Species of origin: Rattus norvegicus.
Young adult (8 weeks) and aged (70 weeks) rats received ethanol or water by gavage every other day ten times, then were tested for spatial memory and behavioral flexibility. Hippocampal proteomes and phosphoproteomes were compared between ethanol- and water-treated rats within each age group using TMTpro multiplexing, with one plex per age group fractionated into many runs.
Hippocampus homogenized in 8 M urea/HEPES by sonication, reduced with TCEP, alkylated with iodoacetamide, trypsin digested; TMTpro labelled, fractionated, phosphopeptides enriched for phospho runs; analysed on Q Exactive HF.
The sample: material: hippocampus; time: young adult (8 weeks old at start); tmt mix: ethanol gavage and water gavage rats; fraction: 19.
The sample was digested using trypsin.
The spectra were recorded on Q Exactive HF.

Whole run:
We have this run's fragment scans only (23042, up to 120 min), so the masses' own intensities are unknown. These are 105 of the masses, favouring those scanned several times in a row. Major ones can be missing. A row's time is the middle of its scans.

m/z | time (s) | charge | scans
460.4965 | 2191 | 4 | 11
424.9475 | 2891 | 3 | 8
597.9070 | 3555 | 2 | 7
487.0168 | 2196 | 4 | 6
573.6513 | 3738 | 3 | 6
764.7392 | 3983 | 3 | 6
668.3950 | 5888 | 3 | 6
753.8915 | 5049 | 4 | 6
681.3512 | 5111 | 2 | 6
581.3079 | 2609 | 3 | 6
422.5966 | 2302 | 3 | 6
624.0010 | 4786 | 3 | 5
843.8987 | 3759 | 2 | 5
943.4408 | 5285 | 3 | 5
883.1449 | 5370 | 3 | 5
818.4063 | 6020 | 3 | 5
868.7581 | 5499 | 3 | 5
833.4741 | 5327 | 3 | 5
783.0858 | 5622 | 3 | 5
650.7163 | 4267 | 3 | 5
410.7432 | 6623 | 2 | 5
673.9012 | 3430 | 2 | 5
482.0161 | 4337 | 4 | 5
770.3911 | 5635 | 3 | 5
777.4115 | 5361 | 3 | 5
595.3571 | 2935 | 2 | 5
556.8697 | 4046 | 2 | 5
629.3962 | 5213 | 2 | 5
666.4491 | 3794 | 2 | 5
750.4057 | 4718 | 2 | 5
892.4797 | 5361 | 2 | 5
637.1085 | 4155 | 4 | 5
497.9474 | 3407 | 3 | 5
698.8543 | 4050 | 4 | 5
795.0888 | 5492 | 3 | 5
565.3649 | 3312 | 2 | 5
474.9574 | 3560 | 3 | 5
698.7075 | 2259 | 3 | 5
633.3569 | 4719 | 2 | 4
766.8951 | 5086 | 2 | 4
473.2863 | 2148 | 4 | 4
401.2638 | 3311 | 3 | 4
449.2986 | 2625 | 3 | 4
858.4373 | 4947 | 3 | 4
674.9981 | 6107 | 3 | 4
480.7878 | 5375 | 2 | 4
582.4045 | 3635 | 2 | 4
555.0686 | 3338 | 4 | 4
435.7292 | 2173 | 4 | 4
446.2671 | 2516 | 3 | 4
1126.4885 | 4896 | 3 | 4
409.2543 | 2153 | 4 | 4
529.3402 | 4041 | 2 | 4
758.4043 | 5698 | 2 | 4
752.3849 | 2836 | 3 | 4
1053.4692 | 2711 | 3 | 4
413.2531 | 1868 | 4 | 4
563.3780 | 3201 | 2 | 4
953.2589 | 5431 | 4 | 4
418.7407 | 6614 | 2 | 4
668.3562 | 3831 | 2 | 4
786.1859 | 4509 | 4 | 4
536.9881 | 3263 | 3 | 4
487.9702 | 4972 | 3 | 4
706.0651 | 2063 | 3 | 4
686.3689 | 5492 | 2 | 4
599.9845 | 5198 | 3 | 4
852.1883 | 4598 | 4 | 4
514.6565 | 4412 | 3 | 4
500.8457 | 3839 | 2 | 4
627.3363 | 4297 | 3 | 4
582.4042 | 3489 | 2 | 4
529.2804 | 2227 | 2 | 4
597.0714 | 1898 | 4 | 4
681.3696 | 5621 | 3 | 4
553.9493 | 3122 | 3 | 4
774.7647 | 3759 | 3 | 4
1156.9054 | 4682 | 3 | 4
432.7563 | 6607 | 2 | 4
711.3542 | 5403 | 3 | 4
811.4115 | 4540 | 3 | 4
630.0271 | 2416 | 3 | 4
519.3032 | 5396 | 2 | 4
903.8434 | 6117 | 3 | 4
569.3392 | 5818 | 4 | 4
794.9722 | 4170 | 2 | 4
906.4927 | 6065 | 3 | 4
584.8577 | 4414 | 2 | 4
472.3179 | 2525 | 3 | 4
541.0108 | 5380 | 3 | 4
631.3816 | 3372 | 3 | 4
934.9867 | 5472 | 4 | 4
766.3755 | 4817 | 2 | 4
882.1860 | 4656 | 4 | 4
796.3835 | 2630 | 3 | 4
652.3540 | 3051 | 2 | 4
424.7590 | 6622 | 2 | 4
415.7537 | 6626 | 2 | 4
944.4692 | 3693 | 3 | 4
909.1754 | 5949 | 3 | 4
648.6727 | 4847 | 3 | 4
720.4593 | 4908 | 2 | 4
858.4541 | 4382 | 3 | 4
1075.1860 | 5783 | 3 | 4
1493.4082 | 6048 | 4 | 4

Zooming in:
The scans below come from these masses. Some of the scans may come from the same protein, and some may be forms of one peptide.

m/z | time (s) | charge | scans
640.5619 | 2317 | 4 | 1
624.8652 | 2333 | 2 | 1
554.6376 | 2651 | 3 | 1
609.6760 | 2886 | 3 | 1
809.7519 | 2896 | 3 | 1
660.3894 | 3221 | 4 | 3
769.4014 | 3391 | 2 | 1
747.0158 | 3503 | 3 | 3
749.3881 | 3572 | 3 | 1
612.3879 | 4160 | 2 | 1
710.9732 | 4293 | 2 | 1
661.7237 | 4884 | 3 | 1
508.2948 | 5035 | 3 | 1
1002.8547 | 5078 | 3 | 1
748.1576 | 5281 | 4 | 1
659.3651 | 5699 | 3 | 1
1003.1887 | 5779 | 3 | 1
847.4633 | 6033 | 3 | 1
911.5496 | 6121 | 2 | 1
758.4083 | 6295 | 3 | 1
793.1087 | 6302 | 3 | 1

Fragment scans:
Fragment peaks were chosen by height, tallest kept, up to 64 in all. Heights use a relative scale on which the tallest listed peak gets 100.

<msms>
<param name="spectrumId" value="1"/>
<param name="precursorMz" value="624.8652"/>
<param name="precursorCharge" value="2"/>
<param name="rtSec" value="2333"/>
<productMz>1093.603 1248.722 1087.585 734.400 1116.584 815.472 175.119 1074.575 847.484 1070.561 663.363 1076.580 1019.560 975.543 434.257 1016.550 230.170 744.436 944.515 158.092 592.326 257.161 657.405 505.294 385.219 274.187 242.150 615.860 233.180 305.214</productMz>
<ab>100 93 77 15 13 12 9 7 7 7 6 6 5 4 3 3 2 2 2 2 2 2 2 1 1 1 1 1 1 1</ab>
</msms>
Best hit: (tmtpro)-EASAALQVR - high, 99%
Protein: Caskin-1 (Caskin1, Q8VHK2)
Explained peaks:
p 1248.722
b5 734.400
y8 815.472
y1 175.119
b6 847.484
b4 663.363
b7 975.543
b1 434.257
y7 744.436
y1-NH3 158.092
b3 592.326
y2-NH3 257.161
y6 657.405
b2 505.294
y3-NH3 385.219
y2 274.187
p-H2O++ 615.860
whole tag 305.214

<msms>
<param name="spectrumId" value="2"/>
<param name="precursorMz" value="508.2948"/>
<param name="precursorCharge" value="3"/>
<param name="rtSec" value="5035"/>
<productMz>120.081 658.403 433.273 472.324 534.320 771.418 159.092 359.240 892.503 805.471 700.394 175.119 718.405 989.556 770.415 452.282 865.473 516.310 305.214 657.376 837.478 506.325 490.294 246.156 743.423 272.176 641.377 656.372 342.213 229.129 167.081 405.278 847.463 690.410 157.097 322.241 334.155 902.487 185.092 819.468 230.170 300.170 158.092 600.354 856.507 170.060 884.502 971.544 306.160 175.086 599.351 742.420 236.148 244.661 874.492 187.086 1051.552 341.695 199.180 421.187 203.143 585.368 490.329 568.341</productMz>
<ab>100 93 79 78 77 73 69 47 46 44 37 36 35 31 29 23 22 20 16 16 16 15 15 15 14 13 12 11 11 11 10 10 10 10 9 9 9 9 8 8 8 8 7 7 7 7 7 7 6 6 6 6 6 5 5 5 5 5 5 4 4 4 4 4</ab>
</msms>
Best hit: (tmtpro)-QTPSFWILAR - high, 99%
Protein: NEDD8-activating enzyme E1 regulatory subunit (Nae1, Q9Z1A5)
Explained peaks:
immonium F 120.081
y5 658.403
b1 433.273
y4 472.324
b2 534.320
immonium W 159.092
y3 359.240
y7 892.503
y6 805.471
b4-H2O 700.394
y1 175.119
b4 718.405
y8 989.556
b5 865.473
b2-H2O 516.310
whole tag 305.214
a5 837.478
a2 506.325
y2 246.156
int(WI-CO) 272.176
y5-NH3 641.377
y3-NH3 342.213
y2-NH3 229.129
int(PS-H2O) 167.081
a1 405.278
b5-H2O 847.463
a4 690.410
int(PS-CO) 157.097
int(FW) 334.155
int(PS) 185.092
int(WI) 300.170
y1-NH3 158.092
y8-H2O 971.544
int(FW-CO) 306.160
y7-H2O 874.492
b6 1051.552
int(SFW) 421.187

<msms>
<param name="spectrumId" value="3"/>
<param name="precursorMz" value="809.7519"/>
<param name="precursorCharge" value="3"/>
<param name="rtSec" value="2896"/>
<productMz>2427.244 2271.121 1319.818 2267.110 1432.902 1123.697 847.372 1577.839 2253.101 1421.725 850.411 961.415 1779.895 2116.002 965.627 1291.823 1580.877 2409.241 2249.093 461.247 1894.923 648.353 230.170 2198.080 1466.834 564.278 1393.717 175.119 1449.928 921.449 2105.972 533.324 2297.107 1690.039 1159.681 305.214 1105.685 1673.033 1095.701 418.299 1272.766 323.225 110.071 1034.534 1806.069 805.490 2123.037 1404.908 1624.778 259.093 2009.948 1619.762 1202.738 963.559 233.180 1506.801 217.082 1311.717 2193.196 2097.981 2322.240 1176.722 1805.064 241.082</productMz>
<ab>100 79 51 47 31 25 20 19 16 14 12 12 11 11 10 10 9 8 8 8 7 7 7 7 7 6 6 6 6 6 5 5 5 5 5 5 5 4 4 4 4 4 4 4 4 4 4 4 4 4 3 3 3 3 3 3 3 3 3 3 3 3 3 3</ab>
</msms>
Best hit: (tmtpro)-LDDSDALK(tmtpro)NPC(cam)EGTGAR - high, 99%
Protein: Succinate dehydrogenase assembly factor 1, mitochondrial (Sdhaf1, B0K036)
Explained peaks:
p 2427.244
y8 847.372
y12 1577.839
b5 850.411
y9 961.415
y14 1779.895
b9 1580.877
y5 461.247
y15 1894.923
b3 648.353
b8 1466.834
y10 1393.717
y1 175.119
b6 921.449
b2 533.324
whole tag 305.214
b1 418.299
b7 1034.534
y16 2009.948
y11 1506.801

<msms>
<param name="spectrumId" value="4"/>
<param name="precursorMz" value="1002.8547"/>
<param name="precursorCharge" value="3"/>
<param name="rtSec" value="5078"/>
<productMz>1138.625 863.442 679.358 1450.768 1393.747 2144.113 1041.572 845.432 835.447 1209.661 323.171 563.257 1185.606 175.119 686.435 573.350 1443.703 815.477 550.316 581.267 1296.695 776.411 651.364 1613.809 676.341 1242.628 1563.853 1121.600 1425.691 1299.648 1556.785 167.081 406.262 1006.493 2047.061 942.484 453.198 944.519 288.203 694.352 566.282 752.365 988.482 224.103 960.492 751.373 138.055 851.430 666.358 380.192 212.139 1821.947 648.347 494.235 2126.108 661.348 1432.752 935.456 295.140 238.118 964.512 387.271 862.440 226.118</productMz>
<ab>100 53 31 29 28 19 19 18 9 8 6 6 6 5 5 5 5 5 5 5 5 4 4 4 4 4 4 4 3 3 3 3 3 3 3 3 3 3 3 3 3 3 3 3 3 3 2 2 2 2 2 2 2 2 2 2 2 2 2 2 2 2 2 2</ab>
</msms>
Best hit: (tmtpro)-TGSEPSPPQGGGSLGPSAPPEEIWVLR - high, 99%
Protein: Caskin-1 (Caskin1, Q8VHK2)
Explained peaks:
y9 1138.625
b6 863.442
b4 679.358
y13 1450.768
y12 1393.747
y21 2144.113
y8 1041.572
b6-H2O 845.432
a6 835.447
y10 1209.661
int(PPQ) 323.171
b9 1185.606
y1 175.119
y5 686.435
y4 573.350
b13 1443.703
y6 815.477
b3 550.316
y11 1296.695
b5 776.411
a4 651.364
b15 1613.809
b10 1242.628
y14 1563.853
y9-NH3 1121.600
b13-H2O 1425.691
b11 1299.648
b14 1556.785
b1 406.262
y20 2047.061
b7-H2O 942.484
int(PPEE) 453.198
y7 944.519
y2 288.203
int(PPEEI) 566.282
int(PPEEIW) 752.365
b7 960.492
int(PPQG) 380.192
y18 1821.947
int(PPQGGG) 494.235
y21-H2O 2126.108
b4-H2O 661.348
y13-H2O 1432.752
y3 387.271
int(PQ) 226.118

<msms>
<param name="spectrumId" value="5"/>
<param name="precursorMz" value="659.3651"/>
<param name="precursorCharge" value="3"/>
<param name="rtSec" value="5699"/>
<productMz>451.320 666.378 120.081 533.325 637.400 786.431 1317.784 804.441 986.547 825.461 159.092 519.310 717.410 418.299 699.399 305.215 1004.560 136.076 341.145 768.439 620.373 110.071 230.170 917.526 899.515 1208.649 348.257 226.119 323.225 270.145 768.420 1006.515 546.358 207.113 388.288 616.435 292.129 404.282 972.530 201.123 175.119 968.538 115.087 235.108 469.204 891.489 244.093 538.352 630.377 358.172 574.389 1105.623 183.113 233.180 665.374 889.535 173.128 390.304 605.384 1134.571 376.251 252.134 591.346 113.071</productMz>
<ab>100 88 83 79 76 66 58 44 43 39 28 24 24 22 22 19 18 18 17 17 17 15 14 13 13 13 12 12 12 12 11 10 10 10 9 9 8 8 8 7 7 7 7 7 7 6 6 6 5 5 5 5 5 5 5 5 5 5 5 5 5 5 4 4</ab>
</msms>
Best hit: (tmtpro)-IDPSSLSFGMWK(tmtpro) - high, 99%
Protein: Scavenger receptor class B member 1 (Scarb1, P97943)
Explained peaks:
y1 451.320
immonium F 120.081
b2 533.325
y2 637.400
b5-H2O 786.431
b5 804.441
b7-H2O 986.547
y4 825.461
immonium W 159.092
b4 717.410
b1 418.299
b4-H2O 699.399
whole tag 305.215
b7 1004.560
y3 768.439
y2-NH3 620.373
b6 917.526
b6-H2O 899.515
b9 1208.649
int(SF-CO) 207.113
int(SFG) 292.129
y5 972.530
int(SL) 201.123
int(SF) 235.108
b3 630.377
int(SL-H2O) 183.113
a6 889.535
int(SL-CO) 173.128
a1 390.304

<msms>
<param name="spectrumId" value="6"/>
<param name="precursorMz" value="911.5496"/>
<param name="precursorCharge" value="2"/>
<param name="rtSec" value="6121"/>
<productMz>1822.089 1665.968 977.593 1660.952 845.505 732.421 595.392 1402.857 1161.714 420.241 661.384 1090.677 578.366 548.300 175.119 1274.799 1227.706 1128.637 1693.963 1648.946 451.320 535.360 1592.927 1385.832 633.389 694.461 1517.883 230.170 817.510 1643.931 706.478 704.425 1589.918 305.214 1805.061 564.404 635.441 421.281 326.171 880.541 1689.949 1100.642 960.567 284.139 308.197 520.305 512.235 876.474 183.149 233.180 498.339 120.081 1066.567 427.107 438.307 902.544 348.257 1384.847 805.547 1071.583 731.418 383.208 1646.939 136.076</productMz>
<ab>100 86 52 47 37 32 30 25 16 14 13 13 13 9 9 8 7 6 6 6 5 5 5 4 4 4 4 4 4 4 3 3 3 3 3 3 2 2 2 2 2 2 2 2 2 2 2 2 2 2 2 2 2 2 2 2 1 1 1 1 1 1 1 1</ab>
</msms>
Best hit: (tmtpro)-DQLALPWVPPLLR - high, 99%
Protein: Coiled-coil domain-containing protein 22 (Ccdc22, P86182)
Explained peaks:
p 1822.089
y8 977.593
b5 845.505
b4 732.421
y5 595.392
y12 1402.857
y10 1161.714
b1 420.241
b3 661.384
y9 1090.677
y5-NH3 578.366
b2 548.300
y1 175.119
y11 1274.799
b8 1227.706
b7 1128.637
y12-NH3 1385.832
a3 633.389
y6 694.461
a5 817.510
a4 704.425
whole tag 305.214
int(PPLL) 421.281
y7 880.541
a7 1100.642
y8-NH3 960.567
int(PW) 284.139
int(PPL) 308.197
a2 520.305
y4 498.339
p-H2O++ 902.544
int(PWV) 383.208

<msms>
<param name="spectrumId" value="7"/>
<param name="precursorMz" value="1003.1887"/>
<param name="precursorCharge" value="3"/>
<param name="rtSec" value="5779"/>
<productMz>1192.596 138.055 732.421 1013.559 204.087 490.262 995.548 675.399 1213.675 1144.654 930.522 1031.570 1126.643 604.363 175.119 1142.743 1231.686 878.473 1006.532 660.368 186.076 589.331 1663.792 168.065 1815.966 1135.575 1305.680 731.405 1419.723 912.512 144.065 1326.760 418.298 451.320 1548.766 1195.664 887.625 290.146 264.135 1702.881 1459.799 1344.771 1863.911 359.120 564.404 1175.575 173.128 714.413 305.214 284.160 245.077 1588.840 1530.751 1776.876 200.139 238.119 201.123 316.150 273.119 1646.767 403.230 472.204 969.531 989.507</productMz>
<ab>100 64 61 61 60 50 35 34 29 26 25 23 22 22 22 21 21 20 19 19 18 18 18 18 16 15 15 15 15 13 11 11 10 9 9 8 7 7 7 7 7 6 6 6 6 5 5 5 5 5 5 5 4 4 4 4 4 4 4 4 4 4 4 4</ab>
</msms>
Best hit: (tmtpro)-LGEAGPTTLSIDENIGEQFAAVSIDR - high, 99%
Protein: Laminin subunit alpha-5 (Lama5, F1MAN8)
Explained peaks:
y11 1192.596
b5 732.421
b8-H2O 1013.559
y4 490.262
b4 675.399
b10-H2O 1213.675
b9 1144.654
b7 930.522
b8 1031.570
b9-H2O 1126.643
b3 604.363
y1 175.119
b10 1231.686
y8 878.473
y9 1006.532
y6 660.368
y5 589.331
y15 1663.792
b15 1815.966
y10 1135.575
y12 1305.680
y7 731.405
y13 1419.723
b7-H2O 912.512
b11-H2O 1326.760
b1 418.298
y14 1548.766
y2 290.146
b14 1702.881
b12 1459.799
b11 1344.771
y17 1863.911
int(DEN) 359.120
y11-NH3 1175.575
int(LS-CO) 173.128
b5-H2O 714.413
whole tag 305.214
int(DE) 245.077
b13 1588.840
y14-H2O 1530.751
y16 1776.876
int(LS) 201.123
int(SID) 316.150
y2-NH3 273.119
y15-NH3 1646.767
y3 403.230
int(IDEN) 472.204
y9-NH3 989.507

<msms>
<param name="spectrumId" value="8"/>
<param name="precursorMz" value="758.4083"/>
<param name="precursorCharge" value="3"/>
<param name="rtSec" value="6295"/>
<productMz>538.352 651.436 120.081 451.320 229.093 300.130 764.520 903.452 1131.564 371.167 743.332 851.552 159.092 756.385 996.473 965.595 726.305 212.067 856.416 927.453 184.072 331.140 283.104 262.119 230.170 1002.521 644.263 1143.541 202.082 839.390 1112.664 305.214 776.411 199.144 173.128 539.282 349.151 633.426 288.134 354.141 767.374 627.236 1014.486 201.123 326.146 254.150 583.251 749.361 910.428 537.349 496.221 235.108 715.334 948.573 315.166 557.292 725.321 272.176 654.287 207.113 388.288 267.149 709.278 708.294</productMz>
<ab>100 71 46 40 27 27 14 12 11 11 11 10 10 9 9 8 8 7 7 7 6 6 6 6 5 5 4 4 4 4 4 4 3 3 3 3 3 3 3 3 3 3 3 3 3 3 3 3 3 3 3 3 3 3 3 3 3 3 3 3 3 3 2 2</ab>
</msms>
Best hit: NNAASEGVLASFFNSLLSK(tmtpro) - high, 99%
Protein: Cytoplasmic dynein 1 light intermediate chain 2 (Dync1li2, Q62698)
Explained peaks:
y2 538.352
y3 651.436
immonium F 120.081
y1 451.320
b2 229.093
b3 300.130
y4 764.520
b4 371.167
b8 743.332
y5 851.552
b11-H2O 996.473
y6 965.595
b8-NH3 726.305
b2-NH3 212.067
b9 856.416
b10 927.453
int(NS-H2O) 184.072
int(FNS-H2O) 331.140
b3-NH3 283.104
int(FN) 262.119
b7 644.263
b12-H2O 1143.541
int(NS) 202.082
b9-NH3 839.390
y7 1112.664
whole tag 305.214
int(SL-CO) 173.128
int(FNS) 349.151
y3-H2O 633.426
b4-NH3 354.141
b7-NH3 627.236
b11 1014.486
int(SL) 201.123
b10-NH3 910.428
int(SFFN) 496.221
int(SF) 235.108
a8 715.334
y6-NH3 948.573
int(NSL) 315.166
b8-H2O 725.321
int(SF-CO) 207.113

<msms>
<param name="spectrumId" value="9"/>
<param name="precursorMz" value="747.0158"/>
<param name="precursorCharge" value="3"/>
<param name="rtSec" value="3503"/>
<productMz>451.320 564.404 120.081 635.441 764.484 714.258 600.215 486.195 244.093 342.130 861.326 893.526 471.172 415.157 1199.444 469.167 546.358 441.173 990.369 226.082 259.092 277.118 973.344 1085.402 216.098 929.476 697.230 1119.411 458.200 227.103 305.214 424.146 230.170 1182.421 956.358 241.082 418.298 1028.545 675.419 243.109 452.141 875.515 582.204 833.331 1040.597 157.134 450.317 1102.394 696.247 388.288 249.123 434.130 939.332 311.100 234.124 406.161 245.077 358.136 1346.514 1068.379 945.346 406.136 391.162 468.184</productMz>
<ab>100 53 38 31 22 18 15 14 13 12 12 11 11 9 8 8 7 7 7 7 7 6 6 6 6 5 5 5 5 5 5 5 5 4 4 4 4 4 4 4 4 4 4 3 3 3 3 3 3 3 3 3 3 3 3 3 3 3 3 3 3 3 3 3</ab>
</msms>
Best hit: NENGAPEDEENFEEAIK(tmtpro) - high, 99%
Protein: NEDD8-activating enzyme E1 regulatory subunit (Nae1, Q9Z1A5)
Explained peaks:
y1 451.320
y2 564.404
immonium F 120.081
y3 635.441
y4 764.484
int(PEDEEN) 714.258
int(PEDEE) 600.215
b5 486.195
b2 244.093
int(PED) 342.130
y5 893.526
int(PEDE) 471.172
b4 415.157
b11 1199.444
b5-NH3 469.167
b2-H2O 226.082
int(EE) 259.092
int(FE) 277.118
b10 1085.402
a2 216.098
a5 458.200
int(PE) 227.103
whole tag 305.214
b11-NH3 1182.421
b9 956.358
int(EE-H2O) 241.082
int(NGA) 243.109
y5-H2O 875.515
y6 1040.597
int(FE-CO) 249.123
b9-NH3 939.332
int(FEE) 406.161
int(ED) 245.077
b3 358.136
b12 1346.514
b10-NH3 1068.379
int(ENF) 391.162
b5-H2O 468.184

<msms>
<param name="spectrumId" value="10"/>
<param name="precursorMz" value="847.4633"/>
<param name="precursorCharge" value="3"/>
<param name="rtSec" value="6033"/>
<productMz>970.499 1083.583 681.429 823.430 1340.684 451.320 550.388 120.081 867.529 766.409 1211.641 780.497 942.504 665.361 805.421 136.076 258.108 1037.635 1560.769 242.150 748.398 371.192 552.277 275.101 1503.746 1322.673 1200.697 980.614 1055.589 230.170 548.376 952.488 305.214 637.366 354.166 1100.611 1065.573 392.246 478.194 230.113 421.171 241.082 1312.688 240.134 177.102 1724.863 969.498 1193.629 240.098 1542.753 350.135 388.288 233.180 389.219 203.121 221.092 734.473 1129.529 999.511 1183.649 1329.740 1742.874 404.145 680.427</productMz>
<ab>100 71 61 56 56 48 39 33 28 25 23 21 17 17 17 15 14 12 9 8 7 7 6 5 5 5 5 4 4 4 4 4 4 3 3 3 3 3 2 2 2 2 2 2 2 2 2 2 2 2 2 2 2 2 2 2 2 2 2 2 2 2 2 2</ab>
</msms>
Best hit: (tmtpro)-SC(cam)LTGFLQEYGLSVMVK(tmtpro) - high, 99%
Protein: NEDD8-activating enzyme E1 regulatory subunit (Nae1, Q9Z1A5)
Explained peaks:
b6 970.499
b7 1083.583
y3 681.429
b5 823.430
b9 1340.684
y1 451.320
y2 550.388
immonium F 120.081
y5 867.529
b4 766.409
b8 1211.641
y4 780.497
a6 942.504
b3 665.361
b5-H2O 805.421
immonium Y 136.076
int(QE) 258.108
y7 1037.635
b11 1560.769
int(LQ) 242.150
b4-H2O 748.398
int(LQE) 371.192
b2 552.277
b10 1503.746
b9-H2O 1322.673
y8 1200.697
y6 980.614
a7 1055.589
b6-H2O 952.488
whole tag 305.214
a3 637.366
b7-H2O 1065.573
b1 392.246
int(QEYG) 478.194
int(QE-CO) 230.113
int(QEY) 421.171
a9 1312.688
b8-H2O 1193.629
int(QE-H2O) 240.098
b11-H2O 1542.753
int(EYG) 350.135
int(FLQ) 389.219
int(YG) 221.092
a8 1183.649
y9 1329.740
b13-H2O 1742.874

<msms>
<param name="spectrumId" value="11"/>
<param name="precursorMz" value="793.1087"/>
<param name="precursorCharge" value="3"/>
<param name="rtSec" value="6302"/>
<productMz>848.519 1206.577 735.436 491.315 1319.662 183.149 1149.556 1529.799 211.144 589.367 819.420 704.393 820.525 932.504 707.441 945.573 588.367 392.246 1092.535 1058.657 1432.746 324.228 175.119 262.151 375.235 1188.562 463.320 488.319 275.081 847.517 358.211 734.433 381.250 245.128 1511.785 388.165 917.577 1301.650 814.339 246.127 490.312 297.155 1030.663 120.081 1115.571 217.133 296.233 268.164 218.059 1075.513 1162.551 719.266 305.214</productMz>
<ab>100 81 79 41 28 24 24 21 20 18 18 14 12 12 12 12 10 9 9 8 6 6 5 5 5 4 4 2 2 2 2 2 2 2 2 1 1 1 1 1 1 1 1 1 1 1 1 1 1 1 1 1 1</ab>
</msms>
Best hit: (tmtpro)-SVPFLPLLGGC(cam)IDDTILSR - high, 99%
Protein: Large ribosomal subunit protein uL10m (Mrpl10, P0C2C4)
Explained peaks:
b5 848.519
y11 1206.577
b4 735.436
b2 491.315
y12 1319.662
int(LP-CO) 183.149
y10 1149.556
y14 1529.799
int(LP) 211.144
y5 589.367
y7 819.420
y6 704.393
a5 820.525
y8 932.504
a4 707.441
b6 945.573
b3 588.367
b1 392.246
y9 1092.535
b7 1058.657
y13 1432.746
int(LPL) 324.228
y1 175.119
y2 262.151
y3 375.235
y11-H2O 1188.562
a2 463.320
y4 488.319
int(GGC(cam)) 275.081
y3-NH3 358.211
int(PLLG) 381.250
int(PF) 245.128
y14-H2O 1511.785
int(LGGC(cam)) 388.165
a6 917.577
y12-H2O 1301.650
a7 1030.663
immonium F 120.081
int(PF-CO) 217.133
int(GC(cam)) 218.059
y9-NH3 1075.513
whole tag 305.214

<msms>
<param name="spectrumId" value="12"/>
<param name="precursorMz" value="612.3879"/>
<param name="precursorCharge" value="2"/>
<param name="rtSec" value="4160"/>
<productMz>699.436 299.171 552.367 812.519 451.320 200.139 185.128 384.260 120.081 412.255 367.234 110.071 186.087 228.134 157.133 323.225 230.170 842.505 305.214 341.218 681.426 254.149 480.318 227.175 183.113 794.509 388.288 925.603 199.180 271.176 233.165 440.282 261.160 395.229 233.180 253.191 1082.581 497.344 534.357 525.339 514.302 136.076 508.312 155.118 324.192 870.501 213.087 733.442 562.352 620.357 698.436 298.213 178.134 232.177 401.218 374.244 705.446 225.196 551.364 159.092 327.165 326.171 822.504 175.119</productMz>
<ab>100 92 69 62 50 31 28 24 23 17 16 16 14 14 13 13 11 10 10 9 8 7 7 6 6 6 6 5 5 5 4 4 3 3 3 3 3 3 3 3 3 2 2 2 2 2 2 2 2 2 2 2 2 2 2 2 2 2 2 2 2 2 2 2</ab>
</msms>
Best hit: LANILFTK(tmtpro) - high, 99%
Protein: NADP-retinol dehydrogenase (Rdh11, Q6TUD3)
Explained peaks:
y3 699.436
b3 299.171
y2 552.367
y4 812.519
y1 451.320
int(NI-CO) 200.139
b2 185.128
a4 384.260
immonium F 120.081
b4 412.255
int(AN) 186.087
int(NI) 228.134
a2 157.133
whole tag 305.214
int(NIL) 341.218
y3-H2O 681.426
int(IL) 227.175
y4-H2O 794.509
y5 925.603
int(IL-CO) 199.180
a3 271.176
int(LF-CO) 233.165
int(LF) 261.160
b4-NH3 395.229
a5 497.344
y2-H2O 534.357
b5 525.339
b5-NH3 508.312
int(ILF) 374.244

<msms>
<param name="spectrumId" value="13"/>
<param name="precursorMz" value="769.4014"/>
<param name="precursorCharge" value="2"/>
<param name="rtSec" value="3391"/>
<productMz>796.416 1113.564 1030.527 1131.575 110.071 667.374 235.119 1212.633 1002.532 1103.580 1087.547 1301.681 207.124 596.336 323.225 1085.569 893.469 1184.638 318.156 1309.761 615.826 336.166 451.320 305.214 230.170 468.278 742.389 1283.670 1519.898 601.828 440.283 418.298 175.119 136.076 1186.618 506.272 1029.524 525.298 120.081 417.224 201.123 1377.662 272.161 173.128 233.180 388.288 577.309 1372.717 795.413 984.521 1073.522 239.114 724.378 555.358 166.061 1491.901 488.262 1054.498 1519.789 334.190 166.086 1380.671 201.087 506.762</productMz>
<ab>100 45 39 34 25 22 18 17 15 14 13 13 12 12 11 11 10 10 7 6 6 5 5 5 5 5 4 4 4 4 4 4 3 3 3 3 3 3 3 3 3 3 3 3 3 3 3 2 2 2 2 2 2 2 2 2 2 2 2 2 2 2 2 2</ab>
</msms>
Best hit: (tmtpro)-YGAAEPHTVAAF - high, 99%
Protein: NEDD8-activating enzyme E1 regulatory subunit (Nae1, Q9Z1A5)
Explained peaks:
b5 796.416
b8-H2O 1113.564
b7 1030.527
b8 1131.575
immonium H 110.071
b4 667.374
int(PH) 235.119
b9-H2O 1212.633
a7 1002.532
a8 1103.580
b10 1301.681
int(PH-CO) 207.124
b3 596.336
b6 893.469
int(PHT-H2O) 318.156
b9++ 615.826
int(PHT) 336.166
whole tag 305.214
b1 468.278
y7 742.389
b10-H2O 1283.670
a1 440.283
immonium Y 136.076
int(PHTVA) 506.272
b2 525.298
immonium F 120.081
int(TV) 201.123
int(TVA) 272.161
int(TV-CO) 173.128
int(PHTVAA) 577.309
b11 1372.717
int(HT) 239.114
y7-H2O 724.378
y1 166.086
int(AE) 201.087
b7-H2O++ 506.762

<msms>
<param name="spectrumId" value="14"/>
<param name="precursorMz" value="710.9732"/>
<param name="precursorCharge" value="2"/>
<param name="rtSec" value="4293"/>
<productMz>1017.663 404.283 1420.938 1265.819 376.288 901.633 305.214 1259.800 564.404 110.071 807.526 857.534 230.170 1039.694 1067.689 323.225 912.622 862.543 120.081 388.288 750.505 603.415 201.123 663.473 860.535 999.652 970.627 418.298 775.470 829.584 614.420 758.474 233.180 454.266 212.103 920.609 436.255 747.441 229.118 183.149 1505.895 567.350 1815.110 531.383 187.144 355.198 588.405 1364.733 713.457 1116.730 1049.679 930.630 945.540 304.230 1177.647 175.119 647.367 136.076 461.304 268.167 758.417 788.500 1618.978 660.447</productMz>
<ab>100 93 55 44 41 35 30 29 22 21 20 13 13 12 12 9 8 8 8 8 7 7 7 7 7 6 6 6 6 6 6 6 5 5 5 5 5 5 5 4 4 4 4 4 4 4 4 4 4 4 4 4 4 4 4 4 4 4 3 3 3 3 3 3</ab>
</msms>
Best hit: (tmtpro)-VPLGSVIK(tmtpro) - high, 99%
Protein: Amine oxidase [flavin-containing] B (Maob, P19643)
Explained peaks:
y7 1017.663
b1 404.283
p 1420.938
a1 376.288
whole tag 305.214
y2 564.404
y5 807.526
b6 857.534
y4 750.505
y3 663.473
y7-H2O 999.652
b7 970.627
b3 614.420
b5 758.474
int(PLGSV) 454.266
y6 920.609
int(PLGSVI) 567.350
int(PLGS) 355.198
int(PLG) 268.167

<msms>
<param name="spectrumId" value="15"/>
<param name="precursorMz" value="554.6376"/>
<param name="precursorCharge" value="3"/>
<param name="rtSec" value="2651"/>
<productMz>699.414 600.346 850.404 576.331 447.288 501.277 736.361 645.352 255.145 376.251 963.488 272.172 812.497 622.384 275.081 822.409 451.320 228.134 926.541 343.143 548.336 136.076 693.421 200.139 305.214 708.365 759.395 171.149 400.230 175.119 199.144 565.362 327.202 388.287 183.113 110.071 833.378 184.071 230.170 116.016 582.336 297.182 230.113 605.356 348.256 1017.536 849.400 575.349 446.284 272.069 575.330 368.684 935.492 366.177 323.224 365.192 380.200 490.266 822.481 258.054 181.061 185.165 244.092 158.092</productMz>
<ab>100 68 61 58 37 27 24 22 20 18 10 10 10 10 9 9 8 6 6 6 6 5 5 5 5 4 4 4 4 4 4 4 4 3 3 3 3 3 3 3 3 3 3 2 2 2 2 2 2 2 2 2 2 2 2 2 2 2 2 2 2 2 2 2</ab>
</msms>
Best hit: (tmtpro)-AAEC(cam)NIVVTQPR - high, 99%
Protein: ATP-dependent RNA helicase A (Dhx9, A0A8I6ABZ7)
Explained peaks:
y6 699.414
y5 600.346
b5 850.404
b3 576.331
b2 447.288
y4 501.277
b4 736.361
y2-NH3 255.145
b1 376.251
b6 963.488
y2 272.172
y7 812.497
int(C(cam)N) 275.081
a5 822.409
int(NI) 228.134
y8 926.541
a3 548.336
int(NI-CO) 200.139
whole tag 305.214
a4 708.365
int(VV-CO) 171.149
y3 400.230
y1 175.119
int(VV) 199.144
int(NIV) 327.202
b5-NH3 833.378
y5-H2O 582.336
int(TQ) 230.113
a1 348.256
a6 935.492
y1-NH3 158.092

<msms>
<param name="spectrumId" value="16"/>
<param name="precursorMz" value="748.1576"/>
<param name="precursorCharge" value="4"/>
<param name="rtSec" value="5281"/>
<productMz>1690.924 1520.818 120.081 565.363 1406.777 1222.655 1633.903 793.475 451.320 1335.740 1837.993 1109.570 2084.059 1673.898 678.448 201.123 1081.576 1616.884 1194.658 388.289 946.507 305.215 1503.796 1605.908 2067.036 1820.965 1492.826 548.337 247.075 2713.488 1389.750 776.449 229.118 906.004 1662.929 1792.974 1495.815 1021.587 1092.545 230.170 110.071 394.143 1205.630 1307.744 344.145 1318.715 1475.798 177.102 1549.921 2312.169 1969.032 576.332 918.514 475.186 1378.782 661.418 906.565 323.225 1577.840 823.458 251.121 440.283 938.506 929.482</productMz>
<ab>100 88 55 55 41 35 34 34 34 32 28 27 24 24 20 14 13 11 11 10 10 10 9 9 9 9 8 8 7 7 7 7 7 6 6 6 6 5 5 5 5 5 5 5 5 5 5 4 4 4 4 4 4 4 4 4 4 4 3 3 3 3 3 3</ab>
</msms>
Best hit: (tmtpro)-NGIGYHYILANLGFMDIDLNK(tmtpro) - high, 99%
Protein: Glutamate receptor 1 (Gria1, P19490)
Explained peaks:
b13 1690.924
b11 1520.818
immonium F 120.081
y2 565.363
b10 1406.777
b8 1222.655
b12 1633.903
y4 793.475
y1 451.320
b9 1335.740
b14 1837.993
b7 1109.570
b16 2084.059
b13-NH3 1673.898
y3 678.448
int(DI-CO) 201.123
a7 1081.576
b12-NH3 1616.884
a8 1194.658
b6 946.507
whole tag 305.215
b11-NH3 1503.796
a12 1605.908
b16-NH3 2067.036
b14-NH3 1820.965
a11 1492.826
y2-NH3 548.337
int(MD) 247.075
b10-NH3 1389.750
y4-NH3 776.449
int(DI) 229.118
a13 1662.929
y6 1021.587
b7-NH3 1092.545
immonium H 110.071
int(FMD) 394.143
b8-NH3 1205.630
a9 1307.744
int(DID) 344.145
b9-NH3 1318.715
b18 2312.169
b15 1969.032
a6 918.514
int(MDID) 475.186
a10 1378.782
y3-NH3 661.418
y5 906.565
b6-NH3 929.482

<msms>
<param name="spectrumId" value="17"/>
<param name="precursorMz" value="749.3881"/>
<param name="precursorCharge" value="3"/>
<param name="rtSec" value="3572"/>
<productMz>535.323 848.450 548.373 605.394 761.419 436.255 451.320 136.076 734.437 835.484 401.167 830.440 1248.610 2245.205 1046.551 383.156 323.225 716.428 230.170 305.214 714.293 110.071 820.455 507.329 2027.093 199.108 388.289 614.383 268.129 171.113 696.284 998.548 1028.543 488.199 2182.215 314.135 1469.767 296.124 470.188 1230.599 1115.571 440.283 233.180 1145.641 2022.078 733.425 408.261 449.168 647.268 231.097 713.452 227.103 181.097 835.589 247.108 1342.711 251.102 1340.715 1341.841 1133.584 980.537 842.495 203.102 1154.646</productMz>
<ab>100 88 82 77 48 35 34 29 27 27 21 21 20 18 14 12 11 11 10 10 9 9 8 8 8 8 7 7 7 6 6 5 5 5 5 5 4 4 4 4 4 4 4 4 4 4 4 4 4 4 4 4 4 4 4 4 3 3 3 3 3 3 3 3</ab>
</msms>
Best hit: (tmtpro)-MVPESPTSDYTEGPK(tmtpro) - high, 99%
Protein: Diacylglycerol lipase-alpha (Dagla, Q5YLM1)
Explained peaks:
b2 535.323
b5 848.450
y2 548.373
y3 605.394
b4 761.419
b1 436.255
y1 451.320
immonium Y 136.076
y4 734.437
y5 835.484
int(PTSD) 401.167
b5-H2O 830.440
b9 1248.610
b7 1046.551
y4-H2O 716.428
whole tag 305.214
a5 820.455
a2 507.329
int(PT) 199.108
int(PT-CO) 171.113
y6 998.548
b7-H2O 1028.543
int(PES) 314.135
int(PES-H2O) 296.124
b9-H2O 1230.599
b8-H2O 1115.571
a4 733.425
a1 408.261
int(TE) 231.097
int(PE) 227.103
int(PT-H2O) 181.097
b8 1133.584
y6-H2O 980.537
int(TE-CO) 203.102

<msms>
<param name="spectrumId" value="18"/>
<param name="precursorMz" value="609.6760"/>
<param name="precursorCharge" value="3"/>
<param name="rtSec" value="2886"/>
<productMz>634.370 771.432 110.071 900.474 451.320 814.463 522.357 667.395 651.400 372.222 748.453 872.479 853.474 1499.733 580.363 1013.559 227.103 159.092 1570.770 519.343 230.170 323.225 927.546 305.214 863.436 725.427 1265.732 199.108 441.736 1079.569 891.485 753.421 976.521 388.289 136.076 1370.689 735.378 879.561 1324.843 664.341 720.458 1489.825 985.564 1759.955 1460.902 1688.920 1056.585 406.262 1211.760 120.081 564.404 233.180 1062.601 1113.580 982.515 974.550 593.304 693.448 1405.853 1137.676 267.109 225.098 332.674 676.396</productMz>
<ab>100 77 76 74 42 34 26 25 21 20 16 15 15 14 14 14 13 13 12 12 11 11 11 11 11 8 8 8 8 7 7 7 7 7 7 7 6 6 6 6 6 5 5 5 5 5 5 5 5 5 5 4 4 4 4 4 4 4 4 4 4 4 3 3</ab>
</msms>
Best hit: (tmtpro)-TLN(deam)HEIYEAK(tmtpro) - high, 99%
Protein: Amine oxidase [flavin-containing] B (Maob, P19643)
Explained peaks:
b3 634.370
b4 771.432
immonium H 110.071
b5 900.474
y1 451.320
y4 814.463
y2 522.357
y3 651.400
a5 872.479
b6 1013.559
b2 519.343
y5 927.546
whole tag 305.214
b5-H2O++ 441.736
b4-H2O 753.421
immonium Y 136.076
a6 985.564
y6 1056.585
b1 406.262
int(HE) 267.109

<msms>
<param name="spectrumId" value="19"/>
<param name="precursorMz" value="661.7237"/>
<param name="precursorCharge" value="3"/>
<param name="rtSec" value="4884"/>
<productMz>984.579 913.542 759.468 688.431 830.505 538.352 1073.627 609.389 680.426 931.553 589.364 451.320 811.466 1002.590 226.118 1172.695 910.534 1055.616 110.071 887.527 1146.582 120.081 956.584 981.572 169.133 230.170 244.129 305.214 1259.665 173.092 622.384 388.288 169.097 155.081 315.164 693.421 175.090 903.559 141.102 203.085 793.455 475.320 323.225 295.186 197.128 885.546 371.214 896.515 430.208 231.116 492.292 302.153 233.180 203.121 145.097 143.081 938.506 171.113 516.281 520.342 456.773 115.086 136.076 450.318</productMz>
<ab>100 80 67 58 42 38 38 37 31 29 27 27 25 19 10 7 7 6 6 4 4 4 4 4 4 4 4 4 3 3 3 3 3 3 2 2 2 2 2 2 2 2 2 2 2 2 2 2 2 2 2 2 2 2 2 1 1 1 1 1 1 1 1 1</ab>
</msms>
Best hit: (tmtpro)-GLNVAATAAVMAASK(tmtpro) - high, 99%
Protein: Receptor expression-enhancing protein (Reep1, A0A8I6AG42)
Explained peaks:
b8-H2O 984.579
b7-H2O 913.542
b5 759.468
b4 688.431
b6 830.505
y2 538.352
b9 1073.627
y3 609.389
y4 680.426
b7 931.553
b3 589.364
y1 451.320
y5 811.466
b8 1002.590
int(AAT-H2O) 226.118
b10 1172.695
y6 910.534
b9-H2O 1055.616
y7 981.572
int(AAT) 244.129
whole tag 305.214
int(AT) 173.092
int(AT-H2O) 155.081
int(AATA) 315.164
int(MA-CO) 175.090
a7 903.559
int(MA) 203.085
y5-H2O 793.455
b2 475.320
int(VM) 231.116
int(AVM) 302.153
int(VM-CO) 203.121
int(AT-CO) 145.097
int(AA) 143.081
int(VA) 171.113
y2-H2O 520.342
int(AA-CO) 115.086

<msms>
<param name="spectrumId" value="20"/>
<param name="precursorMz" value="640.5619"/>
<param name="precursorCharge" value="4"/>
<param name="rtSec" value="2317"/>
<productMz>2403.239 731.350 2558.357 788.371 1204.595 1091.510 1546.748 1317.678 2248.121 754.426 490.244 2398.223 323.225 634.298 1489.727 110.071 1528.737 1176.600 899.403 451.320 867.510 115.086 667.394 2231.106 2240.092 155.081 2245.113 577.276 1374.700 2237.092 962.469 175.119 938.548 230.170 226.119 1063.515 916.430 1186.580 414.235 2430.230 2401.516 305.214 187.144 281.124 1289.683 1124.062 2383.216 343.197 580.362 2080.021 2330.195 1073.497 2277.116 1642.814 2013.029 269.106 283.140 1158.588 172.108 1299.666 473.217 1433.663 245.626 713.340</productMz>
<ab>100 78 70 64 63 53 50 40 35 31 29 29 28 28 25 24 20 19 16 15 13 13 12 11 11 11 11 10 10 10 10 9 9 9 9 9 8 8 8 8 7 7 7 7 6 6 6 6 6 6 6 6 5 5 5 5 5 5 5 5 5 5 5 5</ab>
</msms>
Best hit: (tmtpro)-HMSSSQELLGDGPQGPGSPMSR - high, 99%
Protein: Caskin-1 (Caskin1, Q8VHK2)
Explained peaks:
y7 731.350
y8 788.371
b8 1204.595
b7 1091.510
b12 1546.748
b9 1317.678
y4 490.244
y6 634.298
b11 1489.727
immonium H 110.071
b12-H2O 1528.737
a8 1176.600
y9-NH3 899.403
int(GP) 155.081
y5 577.276
b10 1374.700
b6 962.469
y1 175.119
int(PQ) 226.119
a7 1063.515
y9 916.430
b8-H2O 1186.580
whole tag 305.214
a9 1289.683
b7-H2O 1073.497
int(GPQ) 283.140
b9-H2O 1299.666
y4-NH3 473.217
y4++ 245.626
y7-H2O 713.340

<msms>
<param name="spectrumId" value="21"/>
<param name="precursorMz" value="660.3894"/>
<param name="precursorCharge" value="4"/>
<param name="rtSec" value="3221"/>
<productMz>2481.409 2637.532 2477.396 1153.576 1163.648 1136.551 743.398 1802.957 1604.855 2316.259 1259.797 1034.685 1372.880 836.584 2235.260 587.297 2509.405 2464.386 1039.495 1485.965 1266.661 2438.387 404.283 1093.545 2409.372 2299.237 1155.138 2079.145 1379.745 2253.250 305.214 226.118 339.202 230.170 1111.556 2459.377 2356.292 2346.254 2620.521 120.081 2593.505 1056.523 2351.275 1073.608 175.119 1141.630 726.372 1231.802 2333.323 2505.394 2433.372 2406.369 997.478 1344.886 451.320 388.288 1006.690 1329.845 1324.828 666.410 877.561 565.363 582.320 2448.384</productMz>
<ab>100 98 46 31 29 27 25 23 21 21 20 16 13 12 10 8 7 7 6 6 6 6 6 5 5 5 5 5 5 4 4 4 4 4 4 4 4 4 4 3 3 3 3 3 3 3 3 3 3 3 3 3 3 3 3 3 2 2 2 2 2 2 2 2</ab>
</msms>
Best hit: (tmtpro)-VK(tmtpro)PTPQLLPPTDRPMSPR - high, 99%
Protein: Caskin-1 (Caskin1, Q8VHK2)
Explained peaks:
y10 1153.576
y10-NH3 1136.551
y6 743.398
y16 1802.957
y14 1604.855
b6 1259.797
b4 1034.685
b7 1372.880
b2 836.584
y17 2235.260
y5 587.297
y9-NH3 1039.495
b8 1485.965
y11 1266.661
b1 404.283
y12 1379.745
whole tag 305.214
int(PQL) 339.202
y9 1056.523
y1 175.119
y6-NH3 726.372
a6 1231.802
a7 1344.886
a4 1006.690

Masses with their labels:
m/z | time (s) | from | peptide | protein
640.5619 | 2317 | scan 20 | (tmtpro)-HMSSSQELLGDGPQGPGSPMSR | Caskin1
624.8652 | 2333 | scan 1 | (tmtpro)-EASAALQVR | Caskin1
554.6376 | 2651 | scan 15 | (tmtpro)-AAEC(cam)NIVVTQPR | Dhx9
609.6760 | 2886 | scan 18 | (tmtpro)-TLN(deam)HEIYEAK(tmtpro) | Maob
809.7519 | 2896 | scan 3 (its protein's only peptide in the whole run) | (tmtpro)-LDDSDALK(tmtpro)NPC(cam)EGTGAR | Sdhaf1 (rests on one peptide)
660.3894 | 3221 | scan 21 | (tmtpro)-VK(tmtpro)PTPQLLPPTDRPMSPR | Caskin1
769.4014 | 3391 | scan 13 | (tmtpro)-YGAAEPHTVAAF | Nae1
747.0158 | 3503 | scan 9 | NENGAPEDEENFEEAIK(tmtpro) | Nae1
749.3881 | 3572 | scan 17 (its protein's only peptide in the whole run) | (tmtpro)-MVPESPTSDYTEGPK(tmtpro) | Dagla (rests on one peptide)
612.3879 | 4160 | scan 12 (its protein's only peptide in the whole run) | LANILFTK(tmtpro) | Rdh11 (rests on one peptide)
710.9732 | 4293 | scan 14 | (tmtpro)-VPLGSVIK(tmtpro) | Maob
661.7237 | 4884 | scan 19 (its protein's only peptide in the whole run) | (tmtpro)-GLNVAATAAVMAASK(tmtpro) | Reep1 (rests on one peptide)
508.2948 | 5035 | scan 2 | (tmtpro)-QTPSFWILAR | Nae1
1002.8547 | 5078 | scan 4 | (tmtpro)-TGSEPSPPQGGGSLGPSAPPEEIWVLR | Caskin1
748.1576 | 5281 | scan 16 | (tmtpro)-NGIGYHYILANLGFMDIDLNK(tmtpro) | Gria1
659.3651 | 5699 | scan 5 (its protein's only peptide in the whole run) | (tmtpro)-IDPSSLSFGMWK(tmtpro) | Scarb1 (rests on one peptide)
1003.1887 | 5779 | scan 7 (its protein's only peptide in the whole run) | (tmtpro)-LGEAGPTTLSIDENIGEQFAAVSIDR | Lama5 (rests on one peptide)
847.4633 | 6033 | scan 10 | (tmtpro)-SC(cam)LTGFLQEYGLSVMVK(tmtpro) | Nae1
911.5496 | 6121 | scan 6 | (tmtpro)-DQLALPWVPPLLR | Ccdc22
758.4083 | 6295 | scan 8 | NNAASEGVLASFFNSLLSK(tmtpro) | Dync1li2
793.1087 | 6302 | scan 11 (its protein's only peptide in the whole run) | (tmtpro)-SVPFLPLLGGC(cam)IDDTILSR | Mrpl10 (rests on one peptide)

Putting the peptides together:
- Scans 1, 4, 20 and 21: 4 peptides of Caskin-1 (Caskin1, Q8VHK2). These scans cover residues 279-287, 353-379, 705-726 and 805-822 of its 1430 residues.
- Scans 2, 9, 10 and 13: 4 peptides of NEDD8-activating enzyme E1 regulatory subunit (Nae1, Q9Z1A5). These scans cover residues 254-270, 300-309, 459-475 and 485-496 of its 534 residues.
- Scans 14 and 18: 2 peptides of Amine oxidase [flavin-containing] B (Maob, P19643). These scans cover residues 249-258 and 289-296 of its 520 residues.